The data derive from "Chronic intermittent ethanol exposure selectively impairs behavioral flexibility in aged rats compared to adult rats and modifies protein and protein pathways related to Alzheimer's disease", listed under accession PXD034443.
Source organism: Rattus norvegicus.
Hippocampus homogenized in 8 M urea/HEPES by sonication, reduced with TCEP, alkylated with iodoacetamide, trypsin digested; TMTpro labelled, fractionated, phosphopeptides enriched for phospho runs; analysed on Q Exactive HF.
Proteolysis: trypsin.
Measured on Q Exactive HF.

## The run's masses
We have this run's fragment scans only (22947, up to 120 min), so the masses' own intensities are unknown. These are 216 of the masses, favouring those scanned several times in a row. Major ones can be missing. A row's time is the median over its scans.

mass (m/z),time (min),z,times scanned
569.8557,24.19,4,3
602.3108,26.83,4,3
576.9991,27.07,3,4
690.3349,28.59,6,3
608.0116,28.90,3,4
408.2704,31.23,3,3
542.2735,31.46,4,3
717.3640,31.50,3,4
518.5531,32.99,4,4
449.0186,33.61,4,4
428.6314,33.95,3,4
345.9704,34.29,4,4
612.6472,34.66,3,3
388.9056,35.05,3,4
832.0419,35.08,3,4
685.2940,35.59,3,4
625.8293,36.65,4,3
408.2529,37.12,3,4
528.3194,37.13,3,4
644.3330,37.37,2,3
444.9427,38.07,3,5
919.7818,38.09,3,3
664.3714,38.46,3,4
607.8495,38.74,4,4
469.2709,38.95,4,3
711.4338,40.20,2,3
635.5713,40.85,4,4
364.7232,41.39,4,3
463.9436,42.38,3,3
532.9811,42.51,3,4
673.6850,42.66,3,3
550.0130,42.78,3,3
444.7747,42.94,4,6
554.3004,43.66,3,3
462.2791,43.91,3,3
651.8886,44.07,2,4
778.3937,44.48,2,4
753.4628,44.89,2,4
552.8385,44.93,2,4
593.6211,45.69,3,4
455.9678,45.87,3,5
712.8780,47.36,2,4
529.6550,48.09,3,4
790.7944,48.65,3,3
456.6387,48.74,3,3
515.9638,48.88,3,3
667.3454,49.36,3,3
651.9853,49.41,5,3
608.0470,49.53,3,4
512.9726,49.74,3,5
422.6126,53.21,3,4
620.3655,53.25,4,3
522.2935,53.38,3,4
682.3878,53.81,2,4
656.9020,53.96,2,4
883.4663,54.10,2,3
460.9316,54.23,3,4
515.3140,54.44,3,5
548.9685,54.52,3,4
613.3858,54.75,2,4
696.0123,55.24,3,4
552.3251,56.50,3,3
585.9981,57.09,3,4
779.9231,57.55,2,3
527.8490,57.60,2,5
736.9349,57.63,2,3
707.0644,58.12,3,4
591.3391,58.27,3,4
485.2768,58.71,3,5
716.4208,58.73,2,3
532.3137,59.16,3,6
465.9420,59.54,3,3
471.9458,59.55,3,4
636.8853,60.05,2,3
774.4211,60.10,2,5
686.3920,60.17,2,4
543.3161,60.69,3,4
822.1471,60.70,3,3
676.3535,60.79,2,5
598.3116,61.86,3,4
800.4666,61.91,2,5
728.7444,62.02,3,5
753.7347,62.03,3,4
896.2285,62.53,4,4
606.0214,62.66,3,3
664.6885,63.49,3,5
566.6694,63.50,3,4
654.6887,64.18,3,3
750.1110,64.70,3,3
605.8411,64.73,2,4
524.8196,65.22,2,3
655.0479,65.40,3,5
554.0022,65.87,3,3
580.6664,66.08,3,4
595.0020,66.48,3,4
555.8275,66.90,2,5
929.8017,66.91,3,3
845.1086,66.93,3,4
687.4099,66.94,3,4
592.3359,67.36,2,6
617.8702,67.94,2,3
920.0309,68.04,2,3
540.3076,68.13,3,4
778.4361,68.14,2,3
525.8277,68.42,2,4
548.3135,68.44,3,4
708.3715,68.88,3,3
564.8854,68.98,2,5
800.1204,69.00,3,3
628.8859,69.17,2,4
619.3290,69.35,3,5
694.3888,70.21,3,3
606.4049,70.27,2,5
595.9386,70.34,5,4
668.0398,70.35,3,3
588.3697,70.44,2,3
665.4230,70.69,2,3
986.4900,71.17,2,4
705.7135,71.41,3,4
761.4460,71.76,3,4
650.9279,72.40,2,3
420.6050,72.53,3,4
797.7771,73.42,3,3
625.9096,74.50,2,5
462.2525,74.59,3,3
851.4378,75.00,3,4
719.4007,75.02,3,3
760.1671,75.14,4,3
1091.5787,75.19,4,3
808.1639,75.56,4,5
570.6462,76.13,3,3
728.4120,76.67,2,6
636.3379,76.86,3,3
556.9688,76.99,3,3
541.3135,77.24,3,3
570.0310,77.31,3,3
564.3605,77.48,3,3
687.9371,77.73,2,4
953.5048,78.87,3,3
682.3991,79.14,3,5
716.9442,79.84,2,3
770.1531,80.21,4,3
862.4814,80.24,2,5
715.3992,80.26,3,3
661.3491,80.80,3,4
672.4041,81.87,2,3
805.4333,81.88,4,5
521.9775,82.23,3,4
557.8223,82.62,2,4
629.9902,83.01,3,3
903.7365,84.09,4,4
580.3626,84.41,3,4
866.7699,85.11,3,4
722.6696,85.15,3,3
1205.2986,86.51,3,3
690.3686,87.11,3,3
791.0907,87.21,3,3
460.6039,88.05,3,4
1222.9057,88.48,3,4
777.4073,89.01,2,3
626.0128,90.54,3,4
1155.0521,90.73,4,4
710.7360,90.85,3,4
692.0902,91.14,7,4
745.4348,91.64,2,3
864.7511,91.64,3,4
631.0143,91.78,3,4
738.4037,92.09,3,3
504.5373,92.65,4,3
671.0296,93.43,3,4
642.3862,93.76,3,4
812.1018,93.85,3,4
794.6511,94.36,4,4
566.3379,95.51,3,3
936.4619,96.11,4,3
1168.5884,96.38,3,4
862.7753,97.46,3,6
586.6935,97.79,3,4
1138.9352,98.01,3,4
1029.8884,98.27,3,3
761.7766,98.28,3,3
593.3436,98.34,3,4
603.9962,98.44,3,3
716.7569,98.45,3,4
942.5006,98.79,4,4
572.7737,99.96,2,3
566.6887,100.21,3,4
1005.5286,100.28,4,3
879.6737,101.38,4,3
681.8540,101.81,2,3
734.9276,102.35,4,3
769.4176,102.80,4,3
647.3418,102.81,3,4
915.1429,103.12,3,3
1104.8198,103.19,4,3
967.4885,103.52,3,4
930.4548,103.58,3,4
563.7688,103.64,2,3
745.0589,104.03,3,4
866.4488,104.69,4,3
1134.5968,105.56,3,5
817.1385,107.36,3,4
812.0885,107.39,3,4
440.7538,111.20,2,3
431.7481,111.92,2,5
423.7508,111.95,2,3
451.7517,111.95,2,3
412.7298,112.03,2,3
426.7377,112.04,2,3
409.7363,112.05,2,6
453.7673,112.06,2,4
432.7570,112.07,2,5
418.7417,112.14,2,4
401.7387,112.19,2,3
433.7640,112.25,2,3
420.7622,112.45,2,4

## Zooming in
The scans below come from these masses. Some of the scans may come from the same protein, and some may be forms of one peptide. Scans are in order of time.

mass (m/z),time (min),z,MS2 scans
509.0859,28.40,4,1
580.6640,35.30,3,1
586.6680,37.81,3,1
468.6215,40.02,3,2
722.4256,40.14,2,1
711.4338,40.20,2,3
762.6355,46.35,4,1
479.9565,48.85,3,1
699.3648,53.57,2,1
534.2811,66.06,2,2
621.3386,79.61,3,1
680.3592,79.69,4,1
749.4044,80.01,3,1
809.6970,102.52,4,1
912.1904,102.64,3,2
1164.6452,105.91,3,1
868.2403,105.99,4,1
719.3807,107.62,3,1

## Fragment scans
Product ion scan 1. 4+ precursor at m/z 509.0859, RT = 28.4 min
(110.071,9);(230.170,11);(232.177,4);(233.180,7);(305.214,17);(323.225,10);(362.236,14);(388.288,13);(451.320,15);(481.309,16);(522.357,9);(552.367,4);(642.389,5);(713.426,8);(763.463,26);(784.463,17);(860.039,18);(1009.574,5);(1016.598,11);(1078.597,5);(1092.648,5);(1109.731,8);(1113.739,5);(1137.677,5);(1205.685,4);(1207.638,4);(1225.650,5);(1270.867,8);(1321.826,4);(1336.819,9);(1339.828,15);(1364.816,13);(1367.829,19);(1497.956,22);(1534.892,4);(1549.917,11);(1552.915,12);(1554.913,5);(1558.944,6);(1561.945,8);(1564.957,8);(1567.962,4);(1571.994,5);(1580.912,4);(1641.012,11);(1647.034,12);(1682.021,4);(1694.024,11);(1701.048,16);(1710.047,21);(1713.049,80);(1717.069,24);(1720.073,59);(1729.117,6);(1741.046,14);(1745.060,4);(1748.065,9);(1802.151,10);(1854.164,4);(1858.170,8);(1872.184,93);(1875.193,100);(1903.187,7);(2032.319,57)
Fragment assignments: y1 +K[+304.2071] at 451.320 | y2 +T at 552.367 | y4 +PN at 763.463 | b3 +[+304.2071]-K[+304.2071]TK[+304.2071] at 1270.867 | intact tag at 305.214
Best candidate: [+304.2071]-K[+304.2071]TK[+304.2071]PNTK[+304.2071] (good, 90%)
From: SWI/SNF-related matrix-associated actin-dependent regulator of chromatin subfamily B member 1 (Smarcb1, A0A8J8YH81)

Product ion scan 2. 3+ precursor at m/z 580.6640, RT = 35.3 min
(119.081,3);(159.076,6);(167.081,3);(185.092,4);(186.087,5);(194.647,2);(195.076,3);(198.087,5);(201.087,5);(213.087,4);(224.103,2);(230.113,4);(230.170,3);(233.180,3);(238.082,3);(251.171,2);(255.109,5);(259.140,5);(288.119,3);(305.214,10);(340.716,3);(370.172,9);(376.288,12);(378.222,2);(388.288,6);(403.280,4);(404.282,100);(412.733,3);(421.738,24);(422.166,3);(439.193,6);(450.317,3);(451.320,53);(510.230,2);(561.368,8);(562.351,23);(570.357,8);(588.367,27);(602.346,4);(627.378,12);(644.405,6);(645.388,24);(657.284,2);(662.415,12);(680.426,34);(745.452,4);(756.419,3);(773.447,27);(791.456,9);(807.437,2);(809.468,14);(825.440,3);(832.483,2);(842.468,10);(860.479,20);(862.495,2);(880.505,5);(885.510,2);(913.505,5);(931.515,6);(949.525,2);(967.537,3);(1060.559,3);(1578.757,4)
Fragment assignments: y1 +K[+304.2071] at 451.320 | y3 +TQ at 680.426 | y3++ at 340.716 | y4 +E at 809.468 | y5 +A at 880.505 | y6 +S at 967.537 | b1 +[+304.2071]-V at 404.282 | b3 +PS at 588.367 | b4 +G at 645.388 | b5 +Q at 773.447 | b6 +S at 860.479 | b7 +A at 931.515 | b8 +E at 1060.559 | y2-H2O at 561.368 | y2-NH3 at 562.351 | y3-H2O at 662.415 | y4-H2O at 791.456 | y5-H2O at 862.495 | y6-H2O at 949.525 | b3-H2O at 570.357 | b4-H2O at 627.378 | b5-NH3 at 756.419 | b6-H2O at 842.468 | b7-H2O at 913.505 | a1 at 376.288 | a5 at 745.452 | a6 at 832.483 | internal SA at 159.076 | internal PS-H2O at 167.081 | internal PS at 185.092 | internal GQ at 186.087 | internal AE at 201.087 | internal TQ at 230.113 | internal SAE at 288.119 | internal PSGQ at 370.172 | intact tag at 305.214
Best candidate: [+304.2071]-VPSGQSAETQK[+304.2071] (firm, 99%)
From: N-alpha-acetyltransferase 50 (Naa50, A0A8I5ZQ10)

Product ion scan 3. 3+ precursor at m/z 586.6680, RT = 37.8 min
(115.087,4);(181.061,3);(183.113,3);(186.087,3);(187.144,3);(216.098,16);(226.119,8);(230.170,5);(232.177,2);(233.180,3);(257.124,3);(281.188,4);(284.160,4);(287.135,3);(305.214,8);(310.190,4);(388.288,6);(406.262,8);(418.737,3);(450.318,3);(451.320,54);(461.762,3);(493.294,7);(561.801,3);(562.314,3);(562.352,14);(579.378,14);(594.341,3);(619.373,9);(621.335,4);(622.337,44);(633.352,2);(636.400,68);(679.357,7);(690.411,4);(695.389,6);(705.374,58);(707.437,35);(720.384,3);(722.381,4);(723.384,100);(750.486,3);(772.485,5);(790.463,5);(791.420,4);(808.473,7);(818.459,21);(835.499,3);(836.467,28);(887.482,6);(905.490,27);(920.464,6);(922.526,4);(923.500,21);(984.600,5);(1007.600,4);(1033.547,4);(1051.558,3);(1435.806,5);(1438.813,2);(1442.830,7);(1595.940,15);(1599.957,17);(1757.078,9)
Fragment assignments: y1 +K[+304.2071] at 451.320 | y2 +Q at 579.378 | y3 +G at 636.400 | y4 +A at 707.437 | y5 +Q at 835.499 | y6 +S at 922.526 | y9++ +ETL at 633.352 | b1 +[+304.2071]-T at 406.262 | b2 +S at 493.294 | b3 +E at 622.337 | b4 +T at 723.384 | b5 +L at 836.467 | b6 +S at 923.500 | b7 +Q at 1051.558 | y2-NH3 at 562.352 | y3-NH3 at 619.373 | y3-NH3++ at 310.190 | y4-NH3 at 690.411 | b4-H2O at 705.374 | b5-H2O at 818.459 | b6-H2O at 905.490 | b7-H2O at 1033.547 | a3 at 594.341 | a4 at 695.389 | a5 at 808.473 | internal GQ at 186.087 | internal SQ at 216.098 | internal QAG at 257.124 | internal SQA at 287.135 | intact tag at 305.214
Best candidate: [+304.2071]-TSETLSQAGQK[+304.2071] (firm, 99%)
From: Tumor protein D52 (Tpd52, A0ABK0LBP7)

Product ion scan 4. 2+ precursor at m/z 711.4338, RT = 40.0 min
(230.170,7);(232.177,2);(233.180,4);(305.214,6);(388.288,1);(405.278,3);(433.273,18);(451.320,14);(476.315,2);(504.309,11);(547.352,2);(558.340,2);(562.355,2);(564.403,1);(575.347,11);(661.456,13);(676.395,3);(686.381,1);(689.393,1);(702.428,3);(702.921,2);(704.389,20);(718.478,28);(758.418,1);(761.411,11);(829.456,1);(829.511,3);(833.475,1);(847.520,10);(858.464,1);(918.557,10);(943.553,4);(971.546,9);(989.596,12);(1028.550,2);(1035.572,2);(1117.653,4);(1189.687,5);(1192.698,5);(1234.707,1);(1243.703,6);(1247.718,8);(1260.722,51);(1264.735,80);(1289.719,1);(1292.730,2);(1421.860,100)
Fragment assignments: y1 +K[+304.2071] at 451.320 | y2 +L at 564.403 | y3 +P at 661.456 | y4 +G at 718.478 | y5 +E at 847.520 | y6 +A at 918.557 | y7 +A at 989.596 | b1 +[+304.2071]-Q at 433.273 | b2 +A at 504.309 | b3 +A at 575.347 | b4 +E at 704.389 | b5 +G at 761.411 | b6 +P at 858.464 | b7 +L at 971.546 | y5-H2O at 829.511 | b4-H2O at 686.381 | a1 at 405.278 | a2 at 476.315 | a3 at 547.352 | a4 at 676.395 | a7 at 943.553 | precursor-H2O++ at 702.428 | precursor-NH3++ at 702.921 | precursor at 1421.860 | intact tag at 305.214
Best candidate: [+304.2071]-QAAEGPLK[+304.2071] (firm, 99%)
From: Glyceraldehyde-3-phosphate dehydrogenase (Gapdh, P04797)

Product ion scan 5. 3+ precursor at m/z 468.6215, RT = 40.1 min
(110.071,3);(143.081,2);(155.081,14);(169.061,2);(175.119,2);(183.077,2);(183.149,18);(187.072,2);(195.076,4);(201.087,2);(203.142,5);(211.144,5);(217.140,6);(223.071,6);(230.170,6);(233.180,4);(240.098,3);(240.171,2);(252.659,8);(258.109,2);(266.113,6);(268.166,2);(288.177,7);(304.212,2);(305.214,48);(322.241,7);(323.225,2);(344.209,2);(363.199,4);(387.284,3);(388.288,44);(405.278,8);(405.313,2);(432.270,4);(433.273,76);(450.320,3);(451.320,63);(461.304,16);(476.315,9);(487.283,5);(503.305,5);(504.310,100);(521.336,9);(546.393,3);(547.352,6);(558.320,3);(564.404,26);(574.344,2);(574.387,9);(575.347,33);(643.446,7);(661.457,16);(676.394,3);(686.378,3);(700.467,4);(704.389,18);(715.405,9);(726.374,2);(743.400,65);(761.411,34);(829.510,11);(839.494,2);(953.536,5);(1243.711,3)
Fragment assignments: none made
Best candidate: not identified

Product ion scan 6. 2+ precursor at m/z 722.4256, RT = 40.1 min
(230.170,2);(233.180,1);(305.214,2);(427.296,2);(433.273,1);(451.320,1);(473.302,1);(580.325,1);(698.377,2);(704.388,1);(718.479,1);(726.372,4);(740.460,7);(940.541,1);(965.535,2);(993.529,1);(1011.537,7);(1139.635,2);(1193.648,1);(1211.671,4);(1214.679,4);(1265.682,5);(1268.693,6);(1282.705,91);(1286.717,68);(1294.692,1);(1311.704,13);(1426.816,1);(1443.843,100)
Fragment assignments: y1 +K[+304.2071] at 451.320 | y4 +GPL at 718.479 | y6 +AE[+21.9819] at 940.541 | b1 +[+304.2071]-Q at 433.273 | b4 +AAE[+21.9819] at 726.372 | b7 +GPL at 993.529 | a4 at 698.377 | a7 at 965.535 | precursor at 1443.843 | intact tag at 305.214
Best candidate: [+304.2071]-QAAEGPLK[+304.2071], carrying a sodium ion in place of a proton (+21.982 Da) at an undetermined site (tentative, 40%)
From: Glyceraldehyde-3-phosphate dehydrogenase (Gapdh, P04797), if the peptide is right

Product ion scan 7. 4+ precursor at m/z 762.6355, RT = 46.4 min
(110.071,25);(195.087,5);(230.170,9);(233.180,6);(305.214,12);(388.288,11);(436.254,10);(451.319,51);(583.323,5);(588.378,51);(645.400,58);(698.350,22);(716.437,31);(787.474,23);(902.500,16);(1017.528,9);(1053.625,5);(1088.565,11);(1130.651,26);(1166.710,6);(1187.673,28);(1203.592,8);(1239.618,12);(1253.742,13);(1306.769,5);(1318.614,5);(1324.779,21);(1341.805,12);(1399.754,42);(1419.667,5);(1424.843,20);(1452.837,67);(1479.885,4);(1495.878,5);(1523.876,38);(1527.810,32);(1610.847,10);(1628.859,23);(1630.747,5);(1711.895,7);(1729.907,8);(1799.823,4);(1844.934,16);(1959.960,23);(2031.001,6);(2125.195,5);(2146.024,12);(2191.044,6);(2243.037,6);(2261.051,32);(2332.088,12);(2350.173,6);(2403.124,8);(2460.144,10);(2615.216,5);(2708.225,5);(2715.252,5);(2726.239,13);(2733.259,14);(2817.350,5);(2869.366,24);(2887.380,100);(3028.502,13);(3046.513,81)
Fragment assignments: y1 +K[+304.2071] at 451.319 | y2 +H at 588.378 | y3 +G at 645.400 | y4 +A at 716.437 | y5 +A at 787.474 | y6 +D at 902.500 | y7 +D at 1017.528 | y8 +A at 1088.565 | y9 +D at 1203.592 | y10 +D at 1318.614 | y11 +T at 1419.667 | y17 at 2350.173 | b1 +[+304.2071]-M at 436.254 | b2 +F at 583.323 | b3 +D at 698.350 | b4 +K[+304.2071] at 1130.651 | b5 +G at 1187.673 | b7 +PD at 1399.754 | b8 +Q at 1527.810 | b9 +T at 1628.859 | b10 +T at 1729.907 | b11 +D at 1844.934 | b12 +D at 1959.960 | b13 +A at 2031.001 | b14 +D at 2146.024 | b15 +D at 2261.051 | b16 +A at 2332.088 | b17 +A at 2403.124 | b18 +G at 2460.144 | b9-H2O at 1610.847 | b10-H2O at 1711.895 | b15-H2O at 2243.037 | internal GH at 195.087 | Imm-H at 110.071 | intact tag at 305.214
Best candidate: [+304.2071]-MFDK[+304.2071]GPDQTTDDADDAAGHK[+304.2071] (firm, 99%)
From: Regulatory associated protein of MTOR, complex 1 (Rptor, D3ZDU2)

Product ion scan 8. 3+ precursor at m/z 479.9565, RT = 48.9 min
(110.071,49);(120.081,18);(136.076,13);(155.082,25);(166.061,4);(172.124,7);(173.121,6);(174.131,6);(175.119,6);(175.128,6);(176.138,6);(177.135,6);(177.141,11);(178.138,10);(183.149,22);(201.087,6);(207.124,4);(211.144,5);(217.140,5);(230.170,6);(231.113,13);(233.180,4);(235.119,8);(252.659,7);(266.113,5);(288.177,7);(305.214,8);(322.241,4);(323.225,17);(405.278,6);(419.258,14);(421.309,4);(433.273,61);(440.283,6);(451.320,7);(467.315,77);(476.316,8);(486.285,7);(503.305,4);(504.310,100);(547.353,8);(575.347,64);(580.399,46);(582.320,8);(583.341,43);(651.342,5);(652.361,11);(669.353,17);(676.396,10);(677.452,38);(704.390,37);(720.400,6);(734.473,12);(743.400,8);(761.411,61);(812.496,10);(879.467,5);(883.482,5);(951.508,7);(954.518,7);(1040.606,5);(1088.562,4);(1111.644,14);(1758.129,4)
Fragment assignments: y1 +K[+304.2071] at 451.320 | y3 +P[+15.9949]L at 677.452 | y4 +G at 734.473 | b1 +[+304.2071]-Q at 433.273 | b2 +A at 504.310 | b3 +A at 575.347 | b4 +E at 704.390 | b5 +G at 761.411 | b5-H2O at 743.400 | a1 at 405.278 | a2 at 476.316 | a3 at 547.353 | a4 at 676.396 | internal AE at 201.087 | intact tag at 305.214
Best candidate: [+304.2071]-QAAEGP[+15.9949]LK[+304.2071] (speculative, 25%)
From: Glyceraldehyde-3-phosphate dehydrogenase (Gapdh, P04797), if the peptide is right

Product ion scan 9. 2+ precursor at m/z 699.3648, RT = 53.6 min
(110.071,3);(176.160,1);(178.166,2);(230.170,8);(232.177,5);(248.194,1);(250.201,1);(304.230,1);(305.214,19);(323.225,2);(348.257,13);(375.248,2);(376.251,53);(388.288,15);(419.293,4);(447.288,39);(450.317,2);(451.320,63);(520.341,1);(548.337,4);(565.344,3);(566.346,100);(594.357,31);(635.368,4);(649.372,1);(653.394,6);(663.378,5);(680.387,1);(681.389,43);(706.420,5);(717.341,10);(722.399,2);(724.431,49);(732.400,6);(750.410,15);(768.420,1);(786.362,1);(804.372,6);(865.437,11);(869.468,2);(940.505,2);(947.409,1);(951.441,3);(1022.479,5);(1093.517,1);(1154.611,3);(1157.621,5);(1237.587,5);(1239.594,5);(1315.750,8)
Fragment assignments: y1 +K[+304.2071] at 451.320 | y2 +D at 566.346 | y3 +C[+47.9847] at 717.341 | y4 +S at 804.372 | y5 +F at 951.441 | y6 +A at 1022.479 | b1 +[+304.2071]-A at 376.251 | b2 +A at 447.288 | b3 +F at 594.357 | b4 +S at 681.389 | b6 +C[+47.9847]D at 947.409 | y2-H2O at 548.337 | y4-H2O at 786.362 | b4-H2O at 663.378 | a1 at 348.257 | a2 at 419.293 | a4 at 653.394 | intact tag at 305.214
Best candidate: [+304.2071]-AAFSC[+47.9847]DK[+304.2071] (good, 90%)
From: Glyceraldehyde-3-phosphate dehydrogenase (Gapdh, P04797)

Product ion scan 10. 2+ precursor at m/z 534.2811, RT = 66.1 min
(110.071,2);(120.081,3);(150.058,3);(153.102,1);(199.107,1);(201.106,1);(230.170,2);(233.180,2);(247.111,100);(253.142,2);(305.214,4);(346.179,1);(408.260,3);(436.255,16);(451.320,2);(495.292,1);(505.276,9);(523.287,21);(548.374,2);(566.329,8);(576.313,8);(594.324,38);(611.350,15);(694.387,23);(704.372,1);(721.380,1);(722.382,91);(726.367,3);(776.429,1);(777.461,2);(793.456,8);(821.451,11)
Fragment assignments: y1 +M at 150.058 | y2 +P at 247.111 | y3 +V at 346.179 | b1 +[+304.2071]-M at 436.255 | b2 +S at 523.287 | b3 +A at 594.324 | b4 +Q at 722.382 | b5 +V at 821.451 | b2-H2O at 505.276 | b3-H2O at 576.313 | b4-H2O at 704.372 | a1 at 408.260 | a2 at 495.292 | a3 at 566.329 | a4 at 694.387 | a5 at 793.456 | intact tag at 305.214
Best candidate: [+304.2071]-MSAQVPM (firm, 99%)
From: Sideroflexin-3 (Sfxn3, Q9JHY2) (or a close relative)

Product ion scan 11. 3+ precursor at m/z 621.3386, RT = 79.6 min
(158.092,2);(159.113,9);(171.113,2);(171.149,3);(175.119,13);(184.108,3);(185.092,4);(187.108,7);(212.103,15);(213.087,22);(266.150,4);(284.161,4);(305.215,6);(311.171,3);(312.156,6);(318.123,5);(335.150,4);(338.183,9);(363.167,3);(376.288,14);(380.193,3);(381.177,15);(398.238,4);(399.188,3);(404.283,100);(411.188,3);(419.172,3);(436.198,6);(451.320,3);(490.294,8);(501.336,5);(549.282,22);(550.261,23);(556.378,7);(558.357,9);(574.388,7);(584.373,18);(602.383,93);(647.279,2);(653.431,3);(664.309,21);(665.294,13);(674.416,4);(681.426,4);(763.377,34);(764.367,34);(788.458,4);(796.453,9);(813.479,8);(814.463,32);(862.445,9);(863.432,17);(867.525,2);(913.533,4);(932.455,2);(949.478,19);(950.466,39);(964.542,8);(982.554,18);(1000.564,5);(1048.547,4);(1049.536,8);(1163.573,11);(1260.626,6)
Fragment assignments: y1 +R at 175.119 | y2 +C[+57.0215] at 335.150 | y3 +T at 436.198 | y4 +L at 549.282 | y5 +D at 664.309 | y6 +V at 763.377 | y7 +V at 862.445 | y8 +S at 949.478 | y9 +V at 1048.547 | y10 +N[+0.9840] at 1163.573 | y11 +P at 1260.626 | b1 +[+304.2071]-V at 404.283 | b2 +P at 501.336 | b3 +T at 602.383 | b5 +PN[+0.9840] at 814.463 | b6 +V at 913.533 | b7 +S at 1000.564 | y1-NH3 at 158.092 | y2-NH3 at 318.123 | y3-NH3 at 419.172 | y5-NH3 at 647.279 | y8-NH3 at 932.455 | b3-H2O at 584.373 | b4-H2O at 681.426 | b5-H2O at 796.453 | b7-H2O at 982.554 | a1 at 376.288 | a3 at 574.388 | internal VS-CO at 159.113 | internal PN[+0.9840]-CO at 185.092 | internal VS at 187.108 | internal PN[+0.9840] at 213.087 | internal PN[+0.9840]V at 312.156 | internal PN[+0.9840]VS at 399.188 | internal PTPN[+0.9840] at 411.188 | intact tag at 305.215
Best candidate: [+304.2071]-VPTPN[+0.9840]VSVVDLTC[+57.0215]R (firm, 98%)
From: Glyceraldehyde-3-phosphate dehydrogenase (Gapdh, P04797) (or a close relative)

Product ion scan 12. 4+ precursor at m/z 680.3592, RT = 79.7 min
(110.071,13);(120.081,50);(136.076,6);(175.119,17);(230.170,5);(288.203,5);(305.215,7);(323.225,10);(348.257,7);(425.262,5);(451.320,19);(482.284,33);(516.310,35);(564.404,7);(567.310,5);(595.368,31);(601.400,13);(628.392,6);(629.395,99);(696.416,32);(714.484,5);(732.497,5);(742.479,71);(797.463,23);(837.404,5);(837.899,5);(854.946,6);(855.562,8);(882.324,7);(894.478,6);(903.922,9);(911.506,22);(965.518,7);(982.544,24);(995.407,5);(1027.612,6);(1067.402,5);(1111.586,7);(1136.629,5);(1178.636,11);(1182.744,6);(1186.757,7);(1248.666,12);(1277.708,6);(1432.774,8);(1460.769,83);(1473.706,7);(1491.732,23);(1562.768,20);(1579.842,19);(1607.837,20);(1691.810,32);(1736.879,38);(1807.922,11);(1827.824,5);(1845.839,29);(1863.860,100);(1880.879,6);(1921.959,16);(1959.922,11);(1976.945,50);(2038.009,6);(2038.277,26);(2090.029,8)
Fragment assignments: y1 +R at 175.119 | y2 +I at 288.203 | y3 +H at 425.262 | y4 +G at 482.284 | y5 +I at 595.368 | y6 +T at 696.416 | y7 +T at 797.463 | y8 +N at 911.506 | y9 +A at 982.544 | y10 +E at 1111.586 | y15 at 1691.810 | y16++ +D at 903.922 | y17 +G at 1863.860 | y18 +L at 1976.945 | y19 +L at 2090.029 | b3 +[+304.2071]-PGG at 516.310 | b4 +L at 629.395 | b5 +L at 742.479 | b6 +L at 855.562 | b8 +GD at 1027.612 | b9 +E[+21.9819] at 1178.636 | b12 +APN at 1460.769 | b13 +F at 1607.837 | b14 +E at 1736.879 | b15 +A at 1807.922 | b16 +N at 1921.959 | y8-NH3 at 894.478 | y9-NH3 at 965.518 | y15-H2O++ at 837.404 | y15-NH3++ at 837.899 | y17-H2O at 1845.839 | y18-NH3 at 1959.922 | a4 at 601.400 | a5 at 714.484 | a12 at 1432.774 | a13 at 1579.842 | Imm-H at 110.071 | Imm-F at 120.081 | intact tag at 305.215
Best candidate: [+304.2071]-PGGLLLGDEAPNFEANTTIGHIR and a sodium ion in place of a proton (+21.982 Da), position not fixed by the fragments (good, 90%)
From: Peroxiredoxin-6 (Prdx6, O35244)

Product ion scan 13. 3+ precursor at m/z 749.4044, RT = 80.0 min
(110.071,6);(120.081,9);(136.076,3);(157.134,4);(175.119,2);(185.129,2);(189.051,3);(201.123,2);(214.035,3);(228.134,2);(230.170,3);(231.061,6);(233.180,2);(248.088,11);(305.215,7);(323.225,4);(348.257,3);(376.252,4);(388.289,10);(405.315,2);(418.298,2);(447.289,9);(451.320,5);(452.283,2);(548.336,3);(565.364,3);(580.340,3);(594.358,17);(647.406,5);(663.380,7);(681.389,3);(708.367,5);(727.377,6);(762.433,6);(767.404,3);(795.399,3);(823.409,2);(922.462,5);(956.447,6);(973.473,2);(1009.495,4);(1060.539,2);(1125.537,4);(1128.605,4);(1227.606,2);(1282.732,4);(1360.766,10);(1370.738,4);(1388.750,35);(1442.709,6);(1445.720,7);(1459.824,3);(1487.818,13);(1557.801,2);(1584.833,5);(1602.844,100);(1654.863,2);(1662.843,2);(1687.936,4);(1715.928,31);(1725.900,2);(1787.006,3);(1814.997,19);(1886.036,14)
Against scan 9, the neutral mass is about 848.48 Da heavier. Recurring here: that scan's b1, b2, b3 and b4.
Fragment assignments: y2 +ND at 248.088 | b1 +[+304.2071]-A at 376.252 | b2 +A at 447.289 | b3 +F at 594.358 | b4 +S at 681.389 | b6 +C[+57.0215]D at 956.447 | b7 +K[+304.2071] at 1388.750 | b8 +V at 1487.818 | b9 +D at 1602.844 | b10 +I at 1715.928 | b11 +V at 1814.997 | b12 +A at 1886.036 | y2-NH3 at 231.061 | b4-H2O at 663.380 | b5-H2O at 823.409 | b7-H2O at 1370.738 | b9-H2O at 1584.833 | a1 at 348.257 | a8 at 1459.824 | a10 at 1687.936 | a11 at 1787.006 | internal AI-CO at 157.134 | internal AI at 185.129 | internal IN at 228.134 | internal DK[+304.2071] at 548.336 | internal DK[+304.2071]V at 647.406 | internal C[+57.0215]DK[+304.2071] at 708.367 | internal DK[+304.2071]VD at 762.433 | internal SC[+57.0215]DK[+304.2071] at 795.399 | Imm-F at 120.081 | intact tag at 305.215
Best candidate: [+304.2071]-AAFSC[+57.0215]DK[+304.2071]VDIVAIND (firm, 99%)
From: Glyceraldehyde-3-phosphate dehydrogenase (Gapdh, P04797)

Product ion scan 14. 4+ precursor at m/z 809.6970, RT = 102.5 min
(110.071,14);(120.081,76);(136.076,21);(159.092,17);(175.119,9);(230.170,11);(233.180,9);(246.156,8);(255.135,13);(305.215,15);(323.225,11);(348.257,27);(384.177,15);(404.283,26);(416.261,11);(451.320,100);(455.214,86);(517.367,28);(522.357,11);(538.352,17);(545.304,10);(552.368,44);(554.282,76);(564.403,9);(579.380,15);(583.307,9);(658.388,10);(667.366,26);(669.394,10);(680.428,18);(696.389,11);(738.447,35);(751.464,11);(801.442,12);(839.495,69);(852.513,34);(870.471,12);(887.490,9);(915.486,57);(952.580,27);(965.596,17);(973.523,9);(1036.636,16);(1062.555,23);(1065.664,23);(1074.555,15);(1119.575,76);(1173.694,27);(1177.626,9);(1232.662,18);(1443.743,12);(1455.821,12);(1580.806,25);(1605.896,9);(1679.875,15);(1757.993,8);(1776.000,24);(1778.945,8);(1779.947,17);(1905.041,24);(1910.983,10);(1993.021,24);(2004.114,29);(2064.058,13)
Fragment assignments: y1 +K[+304.2071] at 451.320 | y2 +Q at 579.380 | y3 +T at 680.428 | y4 +A at 751.464 | y5 +T at 852.513 | y6 +I at 965.596 | y7 +A at 1036.636 | y8 +H at 1173.694 | y12 at 1605.896 | y14 +GL at 1776.000 | y15 +E at 1905.041 | b1 +[+304.2071]-V at 404.283 | b2 +I at 517.367 | y14-H2O at 1757.993 | Imm-H at 110.071 | Imm-F at 120.081 | intact tag at 305.215
Best candidate: [+304.2071]-VIHDNFGIMEGLMTTVHAITATQK[+304.2071] (good, 85%)

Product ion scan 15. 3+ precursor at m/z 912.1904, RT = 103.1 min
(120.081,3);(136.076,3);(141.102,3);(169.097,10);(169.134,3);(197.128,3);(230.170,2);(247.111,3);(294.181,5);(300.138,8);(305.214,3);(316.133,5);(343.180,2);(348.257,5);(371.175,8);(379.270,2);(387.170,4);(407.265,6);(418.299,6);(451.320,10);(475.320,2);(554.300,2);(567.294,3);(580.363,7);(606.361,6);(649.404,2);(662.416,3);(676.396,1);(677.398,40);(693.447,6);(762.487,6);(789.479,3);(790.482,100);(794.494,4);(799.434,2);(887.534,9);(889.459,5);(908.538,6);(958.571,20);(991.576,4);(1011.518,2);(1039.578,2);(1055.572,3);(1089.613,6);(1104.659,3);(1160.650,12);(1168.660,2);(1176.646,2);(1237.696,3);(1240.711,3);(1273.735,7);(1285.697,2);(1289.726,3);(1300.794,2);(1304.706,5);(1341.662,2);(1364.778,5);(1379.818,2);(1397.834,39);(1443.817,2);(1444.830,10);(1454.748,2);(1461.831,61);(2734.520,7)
Fragment assignments: y1 +K[+304.2071] at 451.320 | y2 +E at 580.363 | y3 +L at 693.447 | y4 +T at 794.494 | y5 +N at 908.538 | y6 +M[+15.9949] at 1055.572 | y7 +I at 1168.660 | y9 +PV at 1364.778 | y10 +P at 1461.831 | b1 +[+304.2071]-I at 418.299 | b2 +G at 475.320 | b3 +M at 606.361 | b4 +A at 677.398 | b5 +I at 790.482 | b6 +P at 887.534 | b7 +A at 958.571 | b8 +M at 1089.613 | b9 +A at 1160.650 | b10 +I at 1273.735 | y6-CH4SO at 991.576 | y7-CH4SO at 1104.659 | y10-CH4SO at 1397.834 | y10-H2O at 1443.817 | a4 at 649.404 | a5 at 762.487 | internal PA-CO at 141.102 | internal PA at 169.097 | internal PV-CO at 169.134 | internal PV at 197.128 | internal PPV at 294.181 | internal PAM at 300.138 | internal PAMA at 371.175 | internal IPPV at 407.265 | internal PPVIM[+15.9949] at 554.300 | intact tag at 305.214
Best candidate: [+304.2071]-IGMAIPAMAIPPVIM[+15.9949]NTLEK[+304.2071] (firm, 99%)
From: Sideroflexin-3 (Sfxn3, Q9JHY2)

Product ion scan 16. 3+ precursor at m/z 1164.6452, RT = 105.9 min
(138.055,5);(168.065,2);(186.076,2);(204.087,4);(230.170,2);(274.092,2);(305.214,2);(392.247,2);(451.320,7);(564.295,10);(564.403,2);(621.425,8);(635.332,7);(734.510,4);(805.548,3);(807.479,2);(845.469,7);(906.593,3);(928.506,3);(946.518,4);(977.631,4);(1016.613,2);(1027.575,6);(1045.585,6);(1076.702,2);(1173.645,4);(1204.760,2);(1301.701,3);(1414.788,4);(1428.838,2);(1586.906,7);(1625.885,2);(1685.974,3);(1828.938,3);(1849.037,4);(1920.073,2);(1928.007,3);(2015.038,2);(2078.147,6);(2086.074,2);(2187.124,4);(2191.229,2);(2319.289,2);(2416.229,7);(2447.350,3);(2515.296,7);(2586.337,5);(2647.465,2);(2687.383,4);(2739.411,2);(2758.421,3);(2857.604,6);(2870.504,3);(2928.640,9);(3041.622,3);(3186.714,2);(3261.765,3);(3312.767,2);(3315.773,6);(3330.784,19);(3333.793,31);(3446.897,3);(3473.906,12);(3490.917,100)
Fragment assignments: none made
Best candidate: unknown

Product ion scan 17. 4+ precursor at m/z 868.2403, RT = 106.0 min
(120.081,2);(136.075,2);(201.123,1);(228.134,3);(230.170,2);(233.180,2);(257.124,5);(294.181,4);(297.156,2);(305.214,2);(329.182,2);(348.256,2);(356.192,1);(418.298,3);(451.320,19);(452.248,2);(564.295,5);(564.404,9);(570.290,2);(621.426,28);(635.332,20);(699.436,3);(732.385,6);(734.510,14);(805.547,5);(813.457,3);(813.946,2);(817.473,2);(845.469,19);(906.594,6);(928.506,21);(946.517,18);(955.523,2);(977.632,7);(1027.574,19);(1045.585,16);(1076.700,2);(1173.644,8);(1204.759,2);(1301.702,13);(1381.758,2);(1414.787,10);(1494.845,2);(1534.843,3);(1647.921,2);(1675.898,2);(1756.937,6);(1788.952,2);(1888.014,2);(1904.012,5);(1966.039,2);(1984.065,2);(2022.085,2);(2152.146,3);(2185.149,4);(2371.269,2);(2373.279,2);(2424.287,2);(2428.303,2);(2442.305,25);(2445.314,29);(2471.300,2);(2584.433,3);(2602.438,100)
Fragment assignments: y1 +K[+304.2071] at 451.320 | y2 +L at 564.404 | y3 +G at 621.426 | y4 +L at 734.510 | y5 +A at 805.547 | y6 +T at 906.594 | y7 +A at 977.632 | y8 +V at 1076.700 | y10 +GA at 1204.759 | b3 +[+304.2071]-SGD at 564.295 | b4 +A at 635.332 | b5 +P at 732.385 | b6 +I at 845.469 | b7 +T at 946.517 | b8 +V at 1045.585 | b9 +Q at 1173.644 | b10 +Q at 1301.702 | b11 +L at 1414.787 | b7-H2O at 928.506 | b8-H2O at 1027.574 | b15-H2O at 1788.952 | b16-H2O at 1888.014 | a6 at 817.473 | internal TV at 201.123 | internal VQ at 228.134 | internal QQ at 257.124 | internal TVQ at 329.182 | internal VQQ at 356.192 | Imm-Y at 136.075 | intact tag at 305.214
Best candidate: [+304.2071]-SGDAPITVQQLGTAYVSATTGAVATALGLK[+304.2071] (firm, 99%)
From: Sideroflexin-3 (Sfxn3, Q9JHY2)

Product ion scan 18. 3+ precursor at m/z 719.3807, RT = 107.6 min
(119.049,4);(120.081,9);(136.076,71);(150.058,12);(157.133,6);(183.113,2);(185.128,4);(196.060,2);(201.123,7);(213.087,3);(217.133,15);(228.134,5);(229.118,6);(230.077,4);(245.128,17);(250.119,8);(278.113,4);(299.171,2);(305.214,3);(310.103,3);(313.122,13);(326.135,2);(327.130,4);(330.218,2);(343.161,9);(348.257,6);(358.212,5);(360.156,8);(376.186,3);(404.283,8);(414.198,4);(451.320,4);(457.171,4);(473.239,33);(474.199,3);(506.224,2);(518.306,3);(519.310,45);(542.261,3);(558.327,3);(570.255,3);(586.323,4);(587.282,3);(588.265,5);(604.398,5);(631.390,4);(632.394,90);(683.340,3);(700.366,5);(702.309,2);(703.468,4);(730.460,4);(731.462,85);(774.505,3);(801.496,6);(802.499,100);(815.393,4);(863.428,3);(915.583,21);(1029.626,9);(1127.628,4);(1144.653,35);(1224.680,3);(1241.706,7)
Fragment assignments: y1 +M at 150.058 | y2 +Y at 313.122 | b1 +[+304.2071]-V at 404.283 | b2 +D at 519.310 | b3 +I at 632.394 | b4 +V at 731.462 | b5 +A at 802.499 | b6 +I at 915.583 | b7 +N at 1029.626 | b8 +D at 1144.653 | b9 +P at 1241.706 | b8-NH3 at 1127.628 | b9-NH3 at 1224.680 | a3 at 604.398 | a4 at 703.468 | a5 at 774.505 | internal AI-CO at 157.133 | internal AI at 185.128 | internal DI-CO at 201.123 | internal DP at 213.087 | internal PF-CO at 217.133 | internal IN at 228.134 | internal DI at 229.118 | internal ND at 230.077 | internal PF at 245.128 | internal NY-CO at 250.119 | internal NY at 278.113 | internal AIN at 299.171 | internal NDP at 327.130 | internal IND at 343.161 | internal PFI at 358.212 | internal DPF at 360.156 | internal FID at 376.186 | internal AIND at 414.198 | internal DPFI at 473.239 | internal NDPF at 474.199 | internal DLNY at 506.224 | internal PFIDL at 586.323 | internal PFIDLN at 700.366 | Imm-F at 120.081 | Imm-Y at 136.076 | intact tag at 305.214
Best candidate: [+304.2071]-VDIVAINDPFIDLNYM (firm, 99%)
From: Glyceraldehyde-3-phosphate dehydrogenase (Gapdh, P04797)

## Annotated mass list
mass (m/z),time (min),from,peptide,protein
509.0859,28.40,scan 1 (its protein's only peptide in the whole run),[+304.2071]-K[+304.2071]TK[+304.2071]PNTK[+304.2071],Smarcb1 (rests on one peptide)
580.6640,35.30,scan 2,[+304.2071]-VPSGQSAETQK[+304.2071],Naa50
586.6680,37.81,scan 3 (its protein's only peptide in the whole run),[+304.2071]-TSETLSQAGQK[+304.2071],Tpd52 (rests on one peptide)
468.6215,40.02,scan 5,no label,-
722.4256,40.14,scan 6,[+304.2071]-QAAEGPLK[+304.2071] with a sodium ion in place of a proton (+21.982 Da) (unlocalised) (only a guess),"Gapdh, if the peptide is right"
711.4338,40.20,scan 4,[+304.2071]-QAAEGPLK[+304.2071],Gapdh
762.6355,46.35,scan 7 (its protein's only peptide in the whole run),[+304.2071]-MFDK[+304.2071]GPDQTTDDADDAAGHK[+304.2071],Rptor (rests on one peptide)
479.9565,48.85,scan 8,[+304.2071]-QAAEGP[+15.9949]LK[+304.2071] (only a guess),"Gapdh, if the peptide is right"
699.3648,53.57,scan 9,[+304.2071]-AAFSC[+47.9847]DK[+304.2071],Gapdh
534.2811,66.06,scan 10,[+304.2071]-MSAQVPM,Sfxn3 (or a close relative)
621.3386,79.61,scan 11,[+304.2071]-VPTPN[+0.9840]VSVVDLTC[+57.0215]R,Gapdh (or a close relative)
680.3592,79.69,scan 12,"[+304.2071]-PGGLLLGDEAPNFEANTTIGHIR plus a sodium ion in place of a proton (+21.982 Da), site not determined",Prdx6
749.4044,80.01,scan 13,[+304.2071]-AAFSC[+57.0215]DK[+304.2071]VDIVAIND,Gapdh
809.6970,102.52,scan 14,[+304.2071]-VIHDNFGIMEGLMTTVHAITATQK[+304.2071],-
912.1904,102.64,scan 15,[+304.2071]-IGMAIPAMAIPPVIM[+15.9949]NTLEK[+304.2071],Sfxn3
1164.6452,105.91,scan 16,no label,-
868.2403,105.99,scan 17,[+304.2071]-SGDAPITVQQLGTAYVSATTGAVATALGLK[+304.2071],Sfxn3
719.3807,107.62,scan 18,[+304.2071]-VDIVAINDPFIDLNYM,Gapdh

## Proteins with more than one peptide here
- Scans 4, 9, 11, 13 and 18: 5 peptides of Glyceraldehyde-3-phosphate dehydrogenase (Gapdh, P04797). These scans cover residues 19-41, 233-246 and 262-269 of its 333 residues. 1 of the peptides could also come from a close relative. Scans 6 and 8 may belong here too.
- Scans 10, 15 and 17: 3 peptides of Sideroflexin-3 (Sfxn3, Q9JHY2). These scans cover residues 92-98, 136-165 and 233-252 of its 321 residues. 1 of the peptides could also come from a close relative.